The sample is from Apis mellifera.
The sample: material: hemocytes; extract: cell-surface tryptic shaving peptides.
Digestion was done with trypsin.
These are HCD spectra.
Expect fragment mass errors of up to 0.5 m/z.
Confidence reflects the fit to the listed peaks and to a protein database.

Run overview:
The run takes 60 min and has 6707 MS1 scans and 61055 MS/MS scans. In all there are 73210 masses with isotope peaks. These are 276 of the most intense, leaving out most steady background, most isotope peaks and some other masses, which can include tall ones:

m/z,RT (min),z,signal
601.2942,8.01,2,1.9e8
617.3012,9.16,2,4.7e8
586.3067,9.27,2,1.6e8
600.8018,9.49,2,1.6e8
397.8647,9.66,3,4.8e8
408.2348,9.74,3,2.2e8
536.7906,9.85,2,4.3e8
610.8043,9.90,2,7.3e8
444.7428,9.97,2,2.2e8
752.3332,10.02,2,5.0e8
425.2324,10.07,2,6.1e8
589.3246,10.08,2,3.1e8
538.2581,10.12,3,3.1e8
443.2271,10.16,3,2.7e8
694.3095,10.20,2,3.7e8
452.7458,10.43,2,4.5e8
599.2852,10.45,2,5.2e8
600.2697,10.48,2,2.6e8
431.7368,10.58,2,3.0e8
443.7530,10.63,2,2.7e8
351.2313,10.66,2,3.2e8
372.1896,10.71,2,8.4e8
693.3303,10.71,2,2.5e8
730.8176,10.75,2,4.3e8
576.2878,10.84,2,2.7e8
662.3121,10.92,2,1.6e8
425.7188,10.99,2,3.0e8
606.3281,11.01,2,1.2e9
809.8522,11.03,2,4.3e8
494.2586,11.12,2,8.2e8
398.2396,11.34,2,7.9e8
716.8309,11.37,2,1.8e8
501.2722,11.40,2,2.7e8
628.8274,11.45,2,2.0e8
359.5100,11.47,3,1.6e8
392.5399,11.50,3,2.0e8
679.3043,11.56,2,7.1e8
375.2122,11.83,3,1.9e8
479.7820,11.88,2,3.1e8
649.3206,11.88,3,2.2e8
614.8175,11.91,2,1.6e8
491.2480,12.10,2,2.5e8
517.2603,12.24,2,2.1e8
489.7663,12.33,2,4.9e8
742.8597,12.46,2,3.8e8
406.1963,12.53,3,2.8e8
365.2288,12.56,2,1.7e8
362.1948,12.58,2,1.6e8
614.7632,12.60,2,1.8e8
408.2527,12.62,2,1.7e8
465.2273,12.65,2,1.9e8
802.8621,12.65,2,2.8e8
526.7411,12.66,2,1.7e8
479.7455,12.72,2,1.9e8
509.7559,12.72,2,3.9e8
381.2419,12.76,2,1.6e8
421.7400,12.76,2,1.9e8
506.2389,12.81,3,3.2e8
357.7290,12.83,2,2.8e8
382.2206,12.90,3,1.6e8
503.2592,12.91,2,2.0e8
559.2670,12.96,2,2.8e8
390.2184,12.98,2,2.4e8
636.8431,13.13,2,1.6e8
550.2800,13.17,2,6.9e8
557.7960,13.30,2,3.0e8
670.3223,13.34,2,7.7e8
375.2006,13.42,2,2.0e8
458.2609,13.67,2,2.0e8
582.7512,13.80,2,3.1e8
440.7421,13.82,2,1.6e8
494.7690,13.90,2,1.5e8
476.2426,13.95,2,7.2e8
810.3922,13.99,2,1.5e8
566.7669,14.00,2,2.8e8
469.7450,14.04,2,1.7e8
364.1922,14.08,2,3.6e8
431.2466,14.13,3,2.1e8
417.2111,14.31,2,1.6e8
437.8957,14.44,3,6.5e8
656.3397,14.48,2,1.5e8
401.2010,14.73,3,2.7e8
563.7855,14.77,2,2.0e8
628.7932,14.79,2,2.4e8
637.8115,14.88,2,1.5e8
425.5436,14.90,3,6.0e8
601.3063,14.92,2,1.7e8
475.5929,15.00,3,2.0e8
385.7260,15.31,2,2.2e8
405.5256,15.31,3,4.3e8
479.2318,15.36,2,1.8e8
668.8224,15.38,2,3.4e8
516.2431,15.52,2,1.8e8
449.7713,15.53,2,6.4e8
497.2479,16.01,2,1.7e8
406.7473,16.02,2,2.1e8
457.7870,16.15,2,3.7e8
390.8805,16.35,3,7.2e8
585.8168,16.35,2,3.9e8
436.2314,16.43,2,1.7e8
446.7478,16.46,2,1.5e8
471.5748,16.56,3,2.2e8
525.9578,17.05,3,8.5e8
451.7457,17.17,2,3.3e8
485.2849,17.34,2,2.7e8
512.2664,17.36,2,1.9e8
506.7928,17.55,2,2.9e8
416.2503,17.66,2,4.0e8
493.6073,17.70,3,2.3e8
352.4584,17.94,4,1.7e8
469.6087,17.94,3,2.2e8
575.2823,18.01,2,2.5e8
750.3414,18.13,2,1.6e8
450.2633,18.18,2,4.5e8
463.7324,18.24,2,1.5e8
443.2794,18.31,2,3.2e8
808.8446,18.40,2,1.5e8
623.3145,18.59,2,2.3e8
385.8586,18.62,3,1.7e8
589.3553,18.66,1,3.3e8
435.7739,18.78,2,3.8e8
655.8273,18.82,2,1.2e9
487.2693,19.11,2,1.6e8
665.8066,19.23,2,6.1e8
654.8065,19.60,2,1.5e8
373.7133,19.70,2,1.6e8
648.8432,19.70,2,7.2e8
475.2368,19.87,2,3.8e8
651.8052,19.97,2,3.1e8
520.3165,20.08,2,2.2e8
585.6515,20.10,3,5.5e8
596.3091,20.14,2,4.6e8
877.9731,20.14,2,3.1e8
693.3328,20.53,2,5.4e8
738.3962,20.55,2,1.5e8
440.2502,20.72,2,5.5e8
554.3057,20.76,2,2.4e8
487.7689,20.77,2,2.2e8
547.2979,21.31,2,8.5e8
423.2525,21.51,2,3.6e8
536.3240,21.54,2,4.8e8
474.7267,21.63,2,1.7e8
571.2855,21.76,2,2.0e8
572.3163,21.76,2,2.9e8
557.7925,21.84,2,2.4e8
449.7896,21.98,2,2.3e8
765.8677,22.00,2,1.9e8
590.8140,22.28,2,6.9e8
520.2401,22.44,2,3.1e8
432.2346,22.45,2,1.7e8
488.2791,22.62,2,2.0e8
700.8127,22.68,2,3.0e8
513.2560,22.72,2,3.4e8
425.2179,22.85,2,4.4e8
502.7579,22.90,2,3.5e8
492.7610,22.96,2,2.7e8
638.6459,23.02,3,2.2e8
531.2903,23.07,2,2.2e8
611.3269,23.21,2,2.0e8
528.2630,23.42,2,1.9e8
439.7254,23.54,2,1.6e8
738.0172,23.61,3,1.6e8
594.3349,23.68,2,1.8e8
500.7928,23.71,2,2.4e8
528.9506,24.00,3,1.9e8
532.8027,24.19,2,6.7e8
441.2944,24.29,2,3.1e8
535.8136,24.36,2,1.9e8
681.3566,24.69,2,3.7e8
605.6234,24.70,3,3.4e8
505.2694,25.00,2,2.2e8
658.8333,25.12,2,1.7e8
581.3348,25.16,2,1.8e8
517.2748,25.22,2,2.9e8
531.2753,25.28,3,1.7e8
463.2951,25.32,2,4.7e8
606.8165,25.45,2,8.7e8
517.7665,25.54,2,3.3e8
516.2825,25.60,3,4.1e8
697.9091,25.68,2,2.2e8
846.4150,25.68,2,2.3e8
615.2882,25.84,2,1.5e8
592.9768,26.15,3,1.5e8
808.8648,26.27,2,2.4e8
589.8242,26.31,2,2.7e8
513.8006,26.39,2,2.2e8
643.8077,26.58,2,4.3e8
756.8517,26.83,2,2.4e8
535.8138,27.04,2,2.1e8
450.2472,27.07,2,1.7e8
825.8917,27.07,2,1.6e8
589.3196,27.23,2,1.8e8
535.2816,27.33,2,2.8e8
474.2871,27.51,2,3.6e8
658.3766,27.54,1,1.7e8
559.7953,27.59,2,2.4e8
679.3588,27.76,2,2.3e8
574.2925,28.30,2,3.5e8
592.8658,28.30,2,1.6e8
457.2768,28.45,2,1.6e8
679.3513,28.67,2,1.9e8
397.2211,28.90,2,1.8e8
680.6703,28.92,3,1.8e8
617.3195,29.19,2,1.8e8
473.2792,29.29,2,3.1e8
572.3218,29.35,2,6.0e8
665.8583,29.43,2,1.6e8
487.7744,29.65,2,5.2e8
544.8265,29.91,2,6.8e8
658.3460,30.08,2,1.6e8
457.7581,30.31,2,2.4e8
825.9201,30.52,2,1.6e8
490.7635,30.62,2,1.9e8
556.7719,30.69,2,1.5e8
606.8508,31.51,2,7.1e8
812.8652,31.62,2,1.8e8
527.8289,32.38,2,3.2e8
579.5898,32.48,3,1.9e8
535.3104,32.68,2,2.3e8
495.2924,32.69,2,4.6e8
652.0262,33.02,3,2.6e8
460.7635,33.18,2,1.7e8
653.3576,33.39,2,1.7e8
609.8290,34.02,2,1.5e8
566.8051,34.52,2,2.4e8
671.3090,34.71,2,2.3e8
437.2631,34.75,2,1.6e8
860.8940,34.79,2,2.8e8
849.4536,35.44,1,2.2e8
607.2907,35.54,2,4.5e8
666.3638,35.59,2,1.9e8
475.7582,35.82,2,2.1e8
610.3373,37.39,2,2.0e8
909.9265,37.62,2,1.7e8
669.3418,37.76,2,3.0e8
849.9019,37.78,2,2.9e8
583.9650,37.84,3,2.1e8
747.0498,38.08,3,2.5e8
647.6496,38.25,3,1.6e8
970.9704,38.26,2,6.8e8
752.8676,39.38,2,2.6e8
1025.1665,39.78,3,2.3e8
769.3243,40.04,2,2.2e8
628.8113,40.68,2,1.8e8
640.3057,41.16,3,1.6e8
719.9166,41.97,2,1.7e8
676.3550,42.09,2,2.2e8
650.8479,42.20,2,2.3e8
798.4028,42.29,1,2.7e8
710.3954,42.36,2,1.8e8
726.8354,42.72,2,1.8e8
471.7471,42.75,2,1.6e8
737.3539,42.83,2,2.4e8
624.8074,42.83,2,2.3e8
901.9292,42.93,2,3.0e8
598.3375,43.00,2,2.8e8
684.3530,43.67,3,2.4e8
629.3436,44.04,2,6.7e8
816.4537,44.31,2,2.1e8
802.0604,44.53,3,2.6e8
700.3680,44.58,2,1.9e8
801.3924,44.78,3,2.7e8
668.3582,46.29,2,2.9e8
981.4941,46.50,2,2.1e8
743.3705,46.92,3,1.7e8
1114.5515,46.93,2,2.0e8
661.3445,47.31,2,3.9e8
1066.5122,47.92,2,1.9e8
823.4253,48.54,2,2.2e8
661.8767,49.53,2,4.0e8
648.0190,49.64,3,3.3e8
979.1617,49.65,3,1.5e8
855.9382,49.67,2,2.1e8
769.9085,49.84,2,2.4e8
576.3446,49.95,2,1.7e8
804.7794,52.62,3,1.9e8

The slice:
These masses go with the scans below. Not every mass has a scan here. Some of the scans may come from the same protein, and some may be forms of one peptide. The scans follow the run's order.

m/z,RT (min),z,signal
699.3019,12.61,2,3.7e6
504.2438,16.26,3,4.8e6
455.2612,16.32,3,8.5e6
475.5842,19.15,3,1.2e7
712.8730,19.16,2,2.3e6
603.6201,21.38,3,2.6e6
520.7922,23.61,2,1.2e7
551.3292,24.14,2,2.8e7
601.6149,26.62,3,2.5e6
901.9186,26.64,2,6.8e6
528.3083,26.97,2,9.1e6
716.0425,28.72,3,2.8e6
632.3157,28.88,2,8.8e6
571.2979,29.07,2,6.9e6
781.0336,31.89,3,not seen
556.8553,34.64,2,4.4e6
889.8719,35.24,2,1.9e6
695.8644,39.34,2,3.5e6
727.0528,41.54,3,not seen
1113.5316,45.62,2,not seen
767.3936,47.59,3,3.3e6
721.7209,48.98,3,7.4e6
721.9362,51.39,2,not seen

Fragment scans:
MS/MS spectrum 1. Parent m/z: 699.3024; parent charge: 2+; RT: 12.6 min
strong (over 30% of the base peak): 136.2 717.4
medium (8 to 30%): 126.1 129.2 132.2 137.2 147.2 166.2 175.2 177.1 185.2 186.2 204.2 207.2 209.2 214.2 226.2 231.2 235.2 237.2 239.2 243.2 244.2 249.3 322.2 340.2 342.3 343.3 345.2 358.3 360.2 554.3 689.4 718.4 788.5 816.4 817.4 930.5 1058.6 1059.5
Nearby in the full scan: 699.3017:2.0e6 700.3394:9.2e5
Proposed peptides:
  VHSDDYVNQYAS [0.99]
Ion assignments: 177.1 [y2+] | 340.2 [y3+] | 237.2 [b2+] | 554.3 [b5+] | 717.4 [b6+] | 816.4 [b7+] | 930.5 [b8+] | 1058.6 [b9+] | 322.2 [y3-H2O+] | 209.2 [a2+] | 689.4 [a6+] | 788.5 [a7+] | 136.2 [imm. Y] | 718.4 [b6+ isotope] | 817.4 [b7+ isotope] | 1059.5 [b9+ isotope]

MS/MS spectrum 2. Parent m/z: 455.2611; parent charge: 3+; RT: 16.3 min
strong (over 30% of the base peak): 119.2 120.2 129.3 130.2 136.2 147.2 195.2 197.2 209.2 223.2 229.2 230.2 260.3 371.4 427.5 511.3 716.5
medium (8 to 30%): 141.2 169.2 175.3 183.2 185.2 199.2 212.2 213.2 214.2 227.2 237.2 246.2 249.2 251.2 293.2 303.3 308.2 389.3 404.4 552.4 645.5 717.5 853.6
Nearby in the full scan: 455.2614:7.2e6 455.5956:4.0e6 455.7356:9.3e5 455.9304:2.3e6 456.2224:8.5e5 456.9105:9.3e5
Proposed peptides:
  TQLPAHAQITGVK [0.99]
Ion assignments: 147.2 [y1+] | 246.2 [y2+] | 303.3 [y3+] | 404.4 [y4+] | 645.5 [y6+] | 716.5 [y7+] | 853.6 [y8+] | 427.5 [y8++] | 230.2 [b2+] | 129.3 [y1-H2O+] | 212.2 [b2-H2O+] | 511.3 [b5+ or y10++] | 717.5 [y7+ isotope]

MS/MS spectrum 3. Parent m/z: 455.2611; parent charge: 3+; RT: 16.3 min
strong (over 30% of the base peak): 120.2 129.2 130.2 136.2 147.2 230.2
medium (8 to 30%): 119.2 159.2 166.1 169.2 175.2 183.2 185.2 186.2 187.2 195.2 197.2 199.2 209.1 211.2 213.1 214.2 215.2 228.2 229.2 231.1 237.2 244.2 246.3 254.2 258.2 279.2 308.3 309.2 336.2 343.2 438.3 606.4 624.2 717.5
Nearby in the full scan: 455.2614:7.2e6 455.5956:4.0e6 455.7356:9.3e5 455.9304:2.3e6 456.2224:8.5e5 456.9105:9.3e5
The same precursor as scan 2 and at about the same time. Shared peaks include that scan's b2+, y1+ and y2+.
Proposed peptides:
  TQLPAHAQITGVK [0.90]
Ion assignments: 147.2 [y1+] | 246.3 [y2+] | 309.2 [y9+++] | 230.2 [b2+] | 343.2 [b3+] | 129.2 [y1-H2O+] | 228.2 [y2-H2O+] | 229.2 [y2-NH3+] | 213.1 [b2-NH3+]

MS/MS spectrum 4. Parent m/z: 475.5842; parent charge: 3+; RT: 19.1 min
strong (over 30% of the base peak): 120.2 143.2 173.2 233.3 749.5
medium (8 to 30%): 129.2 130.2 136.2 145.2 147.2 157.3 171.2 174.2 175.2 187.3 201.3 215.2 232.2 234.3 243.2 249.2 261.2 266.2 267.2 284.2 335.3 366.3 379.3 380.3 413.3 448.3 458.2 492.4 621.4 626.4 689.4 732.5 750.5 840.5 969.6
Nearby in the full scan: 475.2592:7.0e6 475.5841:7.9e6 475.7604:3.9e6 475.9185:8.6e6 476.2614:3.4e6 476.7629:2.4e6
Proposed peptides:
  AVTALEDVNVEHK [0.99]
Ion assignments: 147.2 [y1+] | 284.2 [y2+] | 413.3 [y3+] | 626.4 [y5+] | 840.5 [y7+] | 969.6 [y8+] | 171.2 [b2+] | 129.2 [y1-H2O+] | 266.2 [y2-H2O+] | 448.3 [b9-H2O++] | 143.2 [a2+]

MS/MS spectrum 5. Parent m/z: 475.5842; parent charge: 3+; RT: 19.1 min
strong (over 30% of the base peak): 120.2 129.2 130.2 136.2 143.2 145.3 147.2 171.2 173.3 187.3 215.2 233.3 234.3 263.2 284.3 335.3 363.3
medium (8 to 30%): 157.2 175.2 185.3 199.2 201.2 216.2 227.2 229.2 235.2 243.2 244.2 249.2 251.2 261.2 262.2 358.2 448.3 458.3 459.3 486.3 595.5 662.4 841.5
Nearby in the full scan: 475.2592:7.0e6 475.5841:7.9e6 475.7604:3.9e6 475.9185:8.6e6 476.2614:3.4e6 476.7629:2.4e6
The same precursor as scan 4 and at about the same time. Recurring here: that scan's b2+, y1+ and y2+.
Proposed peptides:
  AVTALEDVNVEHK [0.90]
Ion assignments: 147.2 [y1+] | 284.3 [y2+] | 363.3 [y6++] | 171.2 [b2+] | 129.2 [y1-H2O+] | 448.3 [b9-H2O++] | 143.2 [a2+]

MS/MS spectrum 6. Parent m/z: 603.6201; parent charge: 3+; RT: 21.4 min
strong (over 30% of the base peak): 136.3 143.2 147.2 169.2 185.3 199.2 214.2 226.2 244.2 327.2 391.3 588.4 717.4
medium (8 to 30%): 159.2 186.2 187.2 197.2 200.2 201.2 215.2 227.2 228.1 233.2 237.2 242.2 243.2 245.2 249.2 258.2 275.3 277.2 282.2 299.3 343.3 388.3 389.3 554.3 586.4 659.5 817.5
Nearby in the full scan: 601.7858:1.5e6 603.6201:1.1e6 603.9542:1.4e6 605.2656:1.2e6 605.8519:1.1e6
Compared with scan 1, the neutral mass is about 411.25 Da heavier. Shared peaks include that scan's b2+, b5+ and b6+. Shifted by that mass: that scan's y2+ to 588.4 (y6+ here).
Proposed peptides:
  VHSDDYVNQYASSVPK [0.99]
Ion assignments: 147.2 [y1+] | 244.2 [y2+] | 343.3 [y3+] | 588.4 [y6+] | 237.2 [b2+] | 554.3 [b5+] | 717.4 [b6+] | 226.2 [y2-H2O+] | 136.3 [imm. Y]

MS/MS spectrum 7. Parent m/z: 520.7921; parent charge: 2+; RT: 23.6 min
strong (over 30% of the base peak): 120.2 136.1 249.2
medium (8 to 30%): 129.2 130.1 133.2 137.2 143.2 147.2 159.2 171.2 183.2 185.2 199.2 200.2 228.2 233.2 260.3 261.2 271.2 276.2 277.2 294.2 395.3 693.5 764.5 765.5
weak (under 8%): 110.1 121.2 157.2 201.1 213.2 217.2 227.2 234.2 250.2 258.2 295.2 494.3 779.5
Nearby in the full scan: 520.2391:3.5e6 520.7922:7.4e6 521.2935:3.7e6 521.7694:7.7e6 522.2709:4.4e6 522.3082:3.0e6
Proposed peptides:
  YLAAQVTFK [0.99]
Ion assignments: 147.2 [y1+] | 294.2 [y2+] | 395.3 [y3+] | 494.3 [y4+] | 693.5 [y6+] | 764.5 [y7+] | 277.2 [b2+] | 129.2 [y1-H2O+] | 276.2 [y2-H2O+] | 249.2 [a2+] | 120.2 [imm. F] | 765.5 [y7+ isotope]

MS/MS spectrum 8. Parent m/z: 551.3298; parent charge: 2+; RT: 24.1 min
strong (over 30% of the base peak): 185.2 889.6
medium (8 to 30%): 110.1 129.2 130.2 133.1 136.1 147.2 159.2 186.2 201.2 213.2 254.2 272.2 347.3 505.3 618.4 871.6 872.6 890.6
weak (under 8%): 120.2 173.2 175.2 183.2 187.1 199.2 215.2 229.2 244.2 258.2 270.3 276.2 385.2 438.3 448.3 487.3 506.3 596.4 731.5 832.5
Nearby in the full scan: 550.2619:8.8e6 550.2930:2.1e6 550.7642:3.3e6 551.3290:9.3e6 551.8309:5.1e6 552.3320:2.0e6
Proposed peptides:
  VIGTLLGTAEK [0.99]
Ion assignments: 147.2 [y1+] | 276.2 [y2+] | 347.3 [y3+] | 448.3 [y4+] | 505.3 [y5+] | 618.4 [y6+] | 731.5 [y7+] | 832.5 [y8+] | 889.6 [y9+] | 213.2 [b2+] | 270.3 [b3+] | 129.2 [y1-H2O+] | 258.2 [y2-H2O+] | 487.3 [y5-H2O+] | 244.2 [y5-H2O++] | 871.6 [y9-H2O+] | 185.2 [a2+] | 506.3 [y5+ isotope] | 890.6 [y9+ isotope]

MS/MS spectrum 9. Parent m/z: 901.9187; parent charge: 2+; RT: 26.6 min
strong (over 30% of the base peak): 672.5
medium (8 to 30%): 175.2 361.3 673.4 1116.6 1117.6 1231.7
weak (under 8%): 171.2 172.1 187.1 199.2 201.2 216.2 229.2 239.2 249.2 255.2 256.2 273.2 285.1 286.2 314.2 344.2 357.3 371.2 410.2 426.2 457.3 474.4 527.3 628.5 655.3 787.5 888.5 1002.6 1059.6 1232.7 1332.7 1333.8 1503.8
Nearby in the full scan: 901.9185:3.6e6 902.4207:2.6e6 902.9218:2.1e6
Proposed peptides:
  ADIGNTDGGNTDPTLWR [0.99]
Ion assignments: 175.2 [y1+] | 361.3 [y2+] | 474.4 [y3+] | 672.5 [y5+] | 787.5 [y6+] | 888.5 [y7+] | 1002.6 [y8+] | 1059.6 [y9+] | 1116.6 [y10+] | 1231.7 [y11+] | 1332.7 [y12+] | 1503.8 [y14+] | 187.1 [b2+] | 357.3 [b4+] | 344.2 [y2-NH3+] | 457.3 [y3-NH3+] | 673.4 [y5+ isotope] | 1117.6 [y10+ isotope] | 1232.7 [y11+ isotope] | 1333.8 [y12+ isotope]

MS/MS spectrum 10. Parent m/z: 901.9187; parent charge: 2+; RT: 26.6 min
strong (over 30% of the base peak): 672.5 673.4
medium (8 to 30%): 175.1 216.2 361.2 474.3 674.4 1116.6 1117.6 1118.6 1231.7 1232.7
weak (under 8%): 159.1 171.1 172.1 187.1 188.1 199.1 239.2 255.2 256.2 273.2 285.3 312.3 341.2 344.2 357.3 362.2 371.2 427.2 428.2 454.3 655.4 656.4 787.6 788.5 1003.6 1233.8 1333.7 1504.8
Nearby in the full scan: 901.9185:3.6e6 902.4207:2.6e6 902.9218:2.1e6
Same precursor as scan 9 and at about the same time. The peaks in common include scan 9's b4+, y1+, y2+, y3+, y5+, y6+, y10+ and y11+.
Proposed peptides:
  ADIGNTDGGNTDPTLWR [0.99]
Ion assignments: 175.1 [y1+] | 361.2 [y2+] | 474.3 [y3+] | 672.5 [y5+] | 787.6 [y6+] | 1116.6 [y10+] | 1231.7 [y11+] | 187.1 [b2+] | 357.3 [b4+] | 344.2 [y2-NH3+] | 655.4 [y5-NH3+] | 454.3 [b5-NH3+] | 362.2 [y2+ isotope]

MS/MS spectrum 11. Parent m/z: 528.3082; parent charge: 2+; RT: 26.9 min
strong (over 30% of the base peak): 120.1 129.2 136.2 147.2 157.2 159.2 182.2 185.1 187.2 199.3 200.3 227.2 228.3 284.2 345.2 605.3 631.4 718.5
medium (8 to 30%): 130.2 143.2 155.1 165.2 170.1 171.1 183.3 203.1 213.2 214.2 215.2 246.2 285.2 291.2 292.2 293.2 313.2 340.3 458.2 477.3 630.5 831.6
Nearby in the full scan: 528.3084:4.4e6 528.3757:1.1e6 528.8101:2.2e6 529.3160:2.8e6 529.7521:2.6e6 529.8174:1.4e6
Proposed peptides: unassigned

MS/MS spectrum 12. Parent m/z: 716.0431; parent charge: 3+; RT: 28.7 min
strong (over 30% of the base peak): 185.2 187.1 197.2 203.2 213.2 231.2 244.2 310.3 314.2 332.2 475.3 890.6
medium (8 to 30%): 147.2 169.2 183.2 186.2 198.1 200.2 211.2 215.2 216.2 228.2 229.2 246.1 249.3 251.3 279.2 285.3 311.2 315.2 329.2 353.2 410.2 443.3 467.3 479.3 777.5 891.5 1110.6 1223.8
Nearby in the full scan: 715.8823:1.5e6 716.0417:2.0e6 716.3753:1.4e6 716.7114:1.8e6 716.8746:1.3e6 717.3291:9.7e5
Proposed peptides:
  TETIVELHLDQHQQEVVK [0.90]
Ion assignments: 147.2 [y1+] | 246.1 [y2+] | 1110.6 [y9+] | 1223.8 [y10+] | 231.2 [b2+] | 332.2 [b3+] | 228.2 [y2-H2O+] | 229.2 [y2-NH3+] | 213.2 [b2-H2O+] | 314.2 [b3-H2O+] | 203.2 [a2+]

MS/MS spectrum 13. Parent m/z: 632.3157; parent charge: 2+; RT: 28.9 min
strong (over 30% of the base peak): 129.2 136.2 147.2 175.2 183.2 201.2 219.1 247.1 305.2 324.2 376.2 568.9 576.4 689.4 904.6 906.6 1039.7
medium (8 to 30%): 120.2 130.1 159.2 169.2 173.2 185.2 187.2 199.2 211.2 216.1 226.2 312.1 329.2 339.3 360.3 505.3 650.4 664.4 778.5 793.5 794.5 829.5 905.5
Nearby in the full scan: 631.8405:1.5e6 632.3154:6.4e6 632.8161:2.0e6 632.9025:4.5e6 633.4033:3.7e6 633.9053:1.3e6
Proposed peptides:
  MDLSQIAEASAK [0.99]
Ion assignments: 147.2 [y1+] | 305.2 [y3+] | 376.2 [y4+] | 505.3 [y5+] | 576.4 [y6+] | 689.4 [y7+] | 904.6 [y9+] | 247.1 [b2+] | 360.3 [b3+] | 129.2 [y1-H2O+] | 201.2 [y2-NH3+] | 219.1 [a2+] | 905.5 [y9+ isotope]

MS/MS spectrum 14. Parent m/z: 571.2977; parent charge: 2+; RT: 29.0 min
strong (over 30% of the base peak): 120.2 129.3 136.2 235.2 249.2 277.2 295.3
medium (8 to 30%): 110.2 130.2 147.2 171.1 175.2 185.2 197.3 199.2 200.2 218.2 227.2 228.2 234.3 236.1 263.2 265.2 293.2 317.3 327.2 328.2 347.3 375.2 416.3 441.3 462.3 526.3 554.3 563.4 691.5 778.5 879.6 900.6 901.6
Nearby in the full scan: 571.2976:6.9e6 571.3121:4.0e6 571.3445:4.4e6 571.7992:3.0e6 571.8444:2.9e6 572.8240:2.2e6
Proposed peptides:
  DFTSGAFVVAK [0.99]
Ion assignments: 147.2 [y1+] | 218.2 [y2+] | 317.3 [y3+] | 416.3 [y4+] | 563.4 [y5+] | 691.5 [y7+] | 778.5 [y8+] | 879.6 [y9+] | 263.2 [b2+] | 129.3 [y1-H2O+] | 200.2 [y2-H2O+] | 235.2 [a2+] | 120.2 [imm. F]

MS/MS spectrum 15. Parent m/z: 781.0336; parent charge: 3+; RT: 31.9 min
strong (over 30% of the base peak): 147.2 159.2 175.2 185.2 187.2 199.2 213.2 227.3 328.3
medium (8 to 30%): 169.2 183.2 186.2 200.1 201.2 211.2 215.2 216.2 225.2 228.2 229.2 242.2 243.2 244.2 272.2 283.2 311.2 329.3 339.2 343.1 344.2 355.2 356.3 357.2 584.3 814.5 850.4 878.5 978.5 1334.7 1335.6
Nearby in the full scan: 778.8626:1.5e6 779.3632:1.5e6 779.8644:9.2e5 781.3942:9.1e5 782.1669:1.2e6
Proposed peptides:
  VIDVGALDSHNLEQHEYMDR [0.90]
Ion assignments: 175.2 [y1+] | 211.2 [y3++] | 584.3 [y4+] | 850.4 [y6+] | 978.5 [y7+] | 1334.7 [y10+] | 213.2 [b2+] | 328.3 [b3+] | 272.2 [y2-H2O+] | 185.2 [a2+] | 1335.6 [y10+ isotope]

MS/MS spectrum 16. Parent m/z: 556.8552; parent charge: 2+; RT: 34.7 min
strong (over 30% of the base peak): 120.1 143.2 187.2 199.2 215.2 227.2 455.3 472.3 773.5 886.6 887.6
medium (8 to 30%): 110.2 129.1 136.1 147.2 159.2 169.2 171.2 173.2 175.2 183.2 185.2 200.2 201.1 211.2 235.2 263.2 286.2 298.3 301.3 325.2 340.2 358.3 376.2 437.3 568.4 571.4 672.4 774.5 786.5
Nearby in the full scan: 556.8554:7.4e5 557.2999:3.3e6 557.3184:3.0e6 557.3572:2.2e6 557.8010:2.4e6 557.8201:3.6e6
Proposed peptides:
  IIITTVPSLR [0.95]
Ion assignments: 175.2 [y1+] | 472.3 [y4+] | 571.4 [y5+] | 286.2 [y5++] | 672.4 [y6+] | 773.5 [y7+] | 886.6 [y8+] | 227.2 [b2+] | 340.2 [b3+] | 358.3 [y3-NH3+] | 199.2 [a2+] | 887.6 [y8+ isotope]

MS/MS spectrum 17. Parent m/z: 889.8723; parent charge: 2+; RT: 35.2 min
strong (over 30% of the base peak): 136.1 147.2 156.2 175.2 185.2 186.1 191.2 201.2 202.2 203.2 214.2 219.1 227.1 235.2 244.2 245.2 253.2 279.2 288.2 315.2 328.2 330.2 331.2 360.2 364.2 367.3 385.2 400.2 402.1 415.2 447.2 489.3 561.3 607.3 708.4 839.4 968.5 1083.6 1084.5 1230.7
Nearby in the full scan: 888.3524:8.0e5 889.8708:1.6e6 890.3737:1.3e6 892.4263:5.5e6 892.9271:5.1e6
Proposed peptides:
  MSSDQFDEMFNSNVK [0.99]
Ion assignments: 147.2 [y1+] | 360.2 [y3+] | 447.2 [y4+] | 561.3 [y5+] | 708.4 [y6+] | 839.4 [y7+] | 968.5 [y8+] | 1083.6 [y9+] | 1230.7 [y10+] | 219.1 [b2+] | 201.2 [b2-H2O+] | 288.2 [b3-H2O+] | 191.2 [a2+] | 1084.5 [y9+ isotope]

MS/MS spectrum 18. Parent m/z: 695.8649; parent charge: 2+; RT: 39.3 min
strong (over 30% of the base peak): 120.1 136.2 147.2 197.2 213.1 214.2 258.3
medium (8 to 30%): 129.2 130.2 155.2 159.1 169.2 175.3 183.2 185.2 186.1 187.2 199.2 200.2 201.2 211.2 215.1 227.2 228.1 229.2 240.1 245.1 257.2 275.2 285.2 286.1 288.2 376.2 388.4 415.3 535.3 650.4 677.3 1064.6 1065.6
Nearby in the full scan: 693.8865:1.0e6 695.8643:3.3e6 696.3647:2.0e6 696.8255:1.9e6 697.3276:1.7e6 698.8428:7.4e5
Proposed peptides:
  VNLGDEIDFIQK [0.99]
Ion assignments: 147.2 [y1+] | 275.2 [y2+] | 388.4 [y3+] | 535.3 [y4+] | 650.4 [y5+] | 1064.6 [y9+] | 214.2 [b2+] | 257.2 [y2-H2O+] | 197.2 [b2-NH3+] | 120.1 [imm. F] | 1065.6 [y9+ isotope]

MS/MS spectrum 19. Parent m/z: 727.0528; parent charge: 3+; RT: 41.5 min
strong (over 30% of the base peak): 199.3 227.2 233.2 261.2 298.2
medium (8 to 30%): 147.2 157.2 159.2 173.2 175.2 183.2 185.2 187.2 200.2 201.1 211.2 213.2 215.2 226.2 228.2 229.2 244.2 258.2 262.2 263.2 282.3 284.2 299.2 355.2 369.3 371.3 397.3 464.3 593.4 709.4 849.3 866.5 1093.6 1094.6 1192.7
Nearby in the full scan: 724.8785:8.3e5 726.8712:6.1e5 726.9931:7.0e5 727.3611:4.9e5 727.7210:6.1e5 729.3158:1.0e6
Proposed peptides:
  ILAADPLAAGDHGLITEM[+15.9949]LNK [0.75]
  ILAAGATEINVAMTRNQYNK isolated at M+1 [0.15]
Another sequence also explains some of the peaks.
Ion assignments for the leading candidate: 147.2 [y1+] | 261.2 [y2+] | 227.2 [b2+] | 298.2 [b3+] | 369.3 [b4+] | 244.2 [y2-NH3+] | 199.3 [a2+]

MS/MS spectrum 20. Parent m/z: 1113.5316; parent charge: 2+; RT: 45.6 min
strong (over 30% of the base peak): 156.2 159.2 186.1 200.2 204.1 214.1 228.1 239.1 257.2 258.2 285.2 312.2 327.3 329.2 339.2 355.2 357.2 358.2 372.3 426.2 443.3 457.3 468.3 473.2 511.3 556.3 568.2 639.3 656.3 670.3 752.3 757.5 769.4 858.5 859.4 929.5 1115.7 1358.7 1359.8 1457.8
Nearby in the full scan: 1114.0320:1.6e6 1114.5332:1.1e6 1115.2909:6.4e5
Proposed peptides:
  VNAQENIVGWWATGNEVTTH [0.99]
Ion assignments: 156.2 [y1+] | 257.2 [y2+] | 358.2 [y3+] | 457.3 [y4+] | 757.5 [y7+] | 858.5 [y8+] | 929.5 [y9+] | 1115.7 [y10+] | 1358.7 [y12+] | 1457.8 [y13+] | 214.1 [b2+] | 285.2 [b3+] | 656.3 [b6+] | 769.4 [b7+] | 639.3 [b6-NH3+] | 186.1 [a2+] | 159.2 [imm. W] | 859.4 [y8+ isotope] | 1359.8 [y12+ isotope]

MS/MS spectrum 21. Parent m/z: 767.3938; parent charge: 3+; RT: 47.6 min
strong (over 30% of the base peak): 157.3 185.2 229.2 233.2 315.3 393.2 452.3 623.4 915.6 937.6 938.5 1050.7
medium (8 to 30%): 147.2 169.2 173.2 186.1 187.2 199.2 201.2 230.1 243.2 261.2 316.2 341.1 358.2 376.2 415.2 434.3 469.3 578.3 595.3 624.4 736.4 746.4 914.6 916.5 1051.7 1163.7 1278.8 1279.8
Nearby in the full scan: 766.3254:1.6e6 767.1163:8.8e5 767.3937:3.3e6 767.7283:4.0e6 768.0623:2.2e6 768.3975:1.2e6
Proposed peptides:
  ALFGQNDYIDILGSNNLHPAK [0.90]
Ion assignments: 147.2 [y1+] | 315.3 [y3+] | 452.3 [y4+] | 937.6 [y9+] | 469.3 [y9++] | 1050.7 [y10+] | 1163.7 [y11+] | 1278.8 [y12+] | 185.2 [b2+] | 746.4 [b7+] | 201.2 [y2-NH3+] | 434.3 [y4-H2O+] | 157.3 [a2+] | 938.5 [y9+ isotope] | 1051.7 [y10+ isotope] | 1279.8 [y12+ isotope]

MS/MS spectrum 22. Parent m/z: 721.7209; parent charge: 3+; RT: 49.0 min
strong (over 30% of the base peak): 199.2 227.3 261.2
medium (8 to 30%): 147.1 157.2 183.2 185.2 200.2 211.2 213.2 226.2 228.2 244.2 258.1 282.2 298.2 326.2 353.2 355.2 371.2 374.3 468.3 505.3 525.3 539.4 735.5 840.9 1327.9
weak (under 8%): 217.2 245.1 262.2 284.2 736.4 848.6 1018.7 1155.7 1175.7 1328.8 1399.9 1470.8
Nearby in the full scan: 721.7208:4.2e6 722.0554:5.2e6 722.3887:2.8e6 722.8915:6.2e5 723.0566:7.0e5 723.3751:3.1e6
Proposed peptides:
  ILAADPLAAGDHGLITEMLNK [0.99]
Ion assignments: 147.1 [y1+] | 261.2 [y2+] | 374.3 [y3+] | 505.3 [y4+] | 848.6 [y7+] | 1018.7 [y9+] | 1155.7 [y10+] | 840.9 [y16++] | 227.3 [b2+] | 298.2 [b3+] | 185.2 [b4++] | 244.2 [y2-NH3+] | 199.2 [a2+] | 735.5 [y6+ or y14++]

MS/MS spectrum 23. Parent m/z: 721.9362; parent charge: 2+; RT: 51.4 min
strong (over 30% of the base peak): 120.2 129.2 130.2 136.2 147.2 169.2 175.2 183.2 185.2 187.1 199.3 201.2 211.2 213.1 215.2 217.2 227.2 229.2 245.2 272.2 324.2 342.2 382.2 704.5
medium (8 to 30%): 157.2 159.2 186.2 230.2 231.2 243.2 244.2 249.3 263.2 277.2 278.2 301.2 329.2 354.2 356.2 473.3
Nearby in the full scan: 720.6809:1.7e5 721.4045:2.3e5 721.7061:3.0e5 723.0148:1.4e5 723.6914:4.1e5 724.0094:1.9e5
Proposed peptides:
  DLLMVVALSQLIK [0.90]
Ion assignments: 147.2 [y1+] | 229.2 [b2+] | 342.2 [b3+] | 473.3 [b4+] | 129.2 [y1-H2O+] | 243.2 [y2-NH3+] | 356.2 [y3-NH3+] | 211.2 [b2-H2O+] | 324.2 [b3-H2O+] | 201.2 [a2+]

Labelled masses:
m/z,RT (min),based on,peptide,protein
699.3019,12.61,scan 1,VHSDDYVNQYAS,Ragulator complex protein LAMTOR1 (A0A7M7FYP8)
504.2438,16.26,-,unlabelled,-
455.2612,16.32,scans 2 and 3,TQLPAHAQITGVK,Eukaryotic translation initiation factor 3 subunit F (A0A7M7TFF6)
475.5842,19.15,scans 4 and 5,AVTALEDVNVEHK,Ragulator complex protein LAMTOR1 (A0A7M7FYP8)
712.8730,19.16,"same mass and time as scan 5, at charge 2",AVTALEDVNVEHK,Ragulator complex protein LAMTOR1 (A0A7M7FYP8)
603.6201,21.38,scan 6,VHSDDYVNQYASSVPK,Ragulator complex protein LAMTOR1 (A0A7M7FYP8)
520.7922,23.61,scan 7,YLAAQVTFK,18S rRNA aminocarboxypropyltransferase (A0A7M7IGX4)
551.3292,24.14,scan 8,VIGTLLGTAEK,Eukaryotic translation initiation factor 3 subunit F (A0A7M7TFF6)
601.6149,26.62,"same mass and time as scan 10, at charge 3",ADIGNTDGGNTDPTLWR,18S rRNA aminocarboxypropyltransferase (A0A7M7IGX4)
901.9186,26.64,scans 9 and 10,ADIGNTDGGNTDPTLWR,18S rRNA aminocarboxypropyltransferase (A0A7M7IGX4)
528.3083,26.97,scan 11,unlabelled,-
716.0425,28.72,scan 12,TETIVELHLDQHQQEVVK,18S rRNA aminocarboxypropyltransferase (A0A7M7IGX4)
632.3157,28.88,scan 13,MDLSQIAEASAK,Eukaryotic translation initiation factor 3 subunit F (A0A7M7TFF6)
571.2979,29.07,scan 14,DFTSGAFVVAK,18S rRNA aminocarboxypropyltransferase (A0A7M7IGX4)
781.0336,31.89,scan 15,VIDVGALDSHNLEQHEYMDR,Ragulator complex protein LAMTOR1 (A0A7M7FYP8)
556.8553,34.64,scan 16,IIITTVPSLR,Uncharacterized protein C6orf203 homolog (A0A7M7GPI9)
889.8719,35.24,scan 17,MSSDQFDEMFNSNVK,Eukaryotic translation initiation factor 3 subunit F (A0A7M7TFF6)
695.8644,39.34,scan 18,VNLGDEIDFIQK,Uncharacterized protein C6orf203 homolog (A0A7M7GPI9)
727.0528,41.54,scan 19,ILAADPLAAGDHGLITEM[+15.9949]LNK (uncertain),"Ragulator complex protein LAMTOR1 (A0A7M7FYP8), if the peptide is right"
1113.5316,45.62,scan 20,VNAQENIVGWWATGNEVTTH,Eukaryotic translation initiation factor 3 subunit F (A0A7M7TFF6)
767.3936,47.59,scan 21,ALFGQNDYIDILGSNNLHPAK,Large ribosomal subunit protein mL51 (A0A7M7LME3)
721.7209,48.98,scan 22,ILAADPLAAGDHGLITEMLNK,Ragulator complex protein LAMTOR1 (A0A7M7FYP8)
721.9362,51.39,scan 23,DLLMVVALSQLIK,Eukaryotic translation initiation factor 3 subunit F (A0A7M7TFF6)

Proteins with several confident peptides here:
- Scans 1, 4, 5, 6, 15 and 22: 5 peptides of Ragulator complex protein LAMTOR1 (725789, A0A7M7FYP8). These scans cover residues 39-54, 73-92 and 124-157 of its 166 residues. Scan 19 may belong here too.
- Scans 2, 3, 8, 13, 17, 20 and 23: 6 peptides of Eukaryotic translation initiation factor 3 subunit F (LOC413145, A0A7M7TFF6). These scans cover residues 31-41, 78-97, 171-183, 192-203 and 243-270 of its 285 residues.
- Scans 7, 9, 10, 12 and 14: 4 peptides of 18S rRNA aminocarboxypropyltransferase (LOC409232, A0A7M7IGX4). These scans cover residues 120-147, 185-193 and 198-215 of its 682 residues.
- Scans 16 and 18: 2 peptides of Uncharacterized protein C6orf203 homolog (LOC102654345, A0A7M7GPI9). These scans cover residues 103-112 and 151-162 of its 216 residues.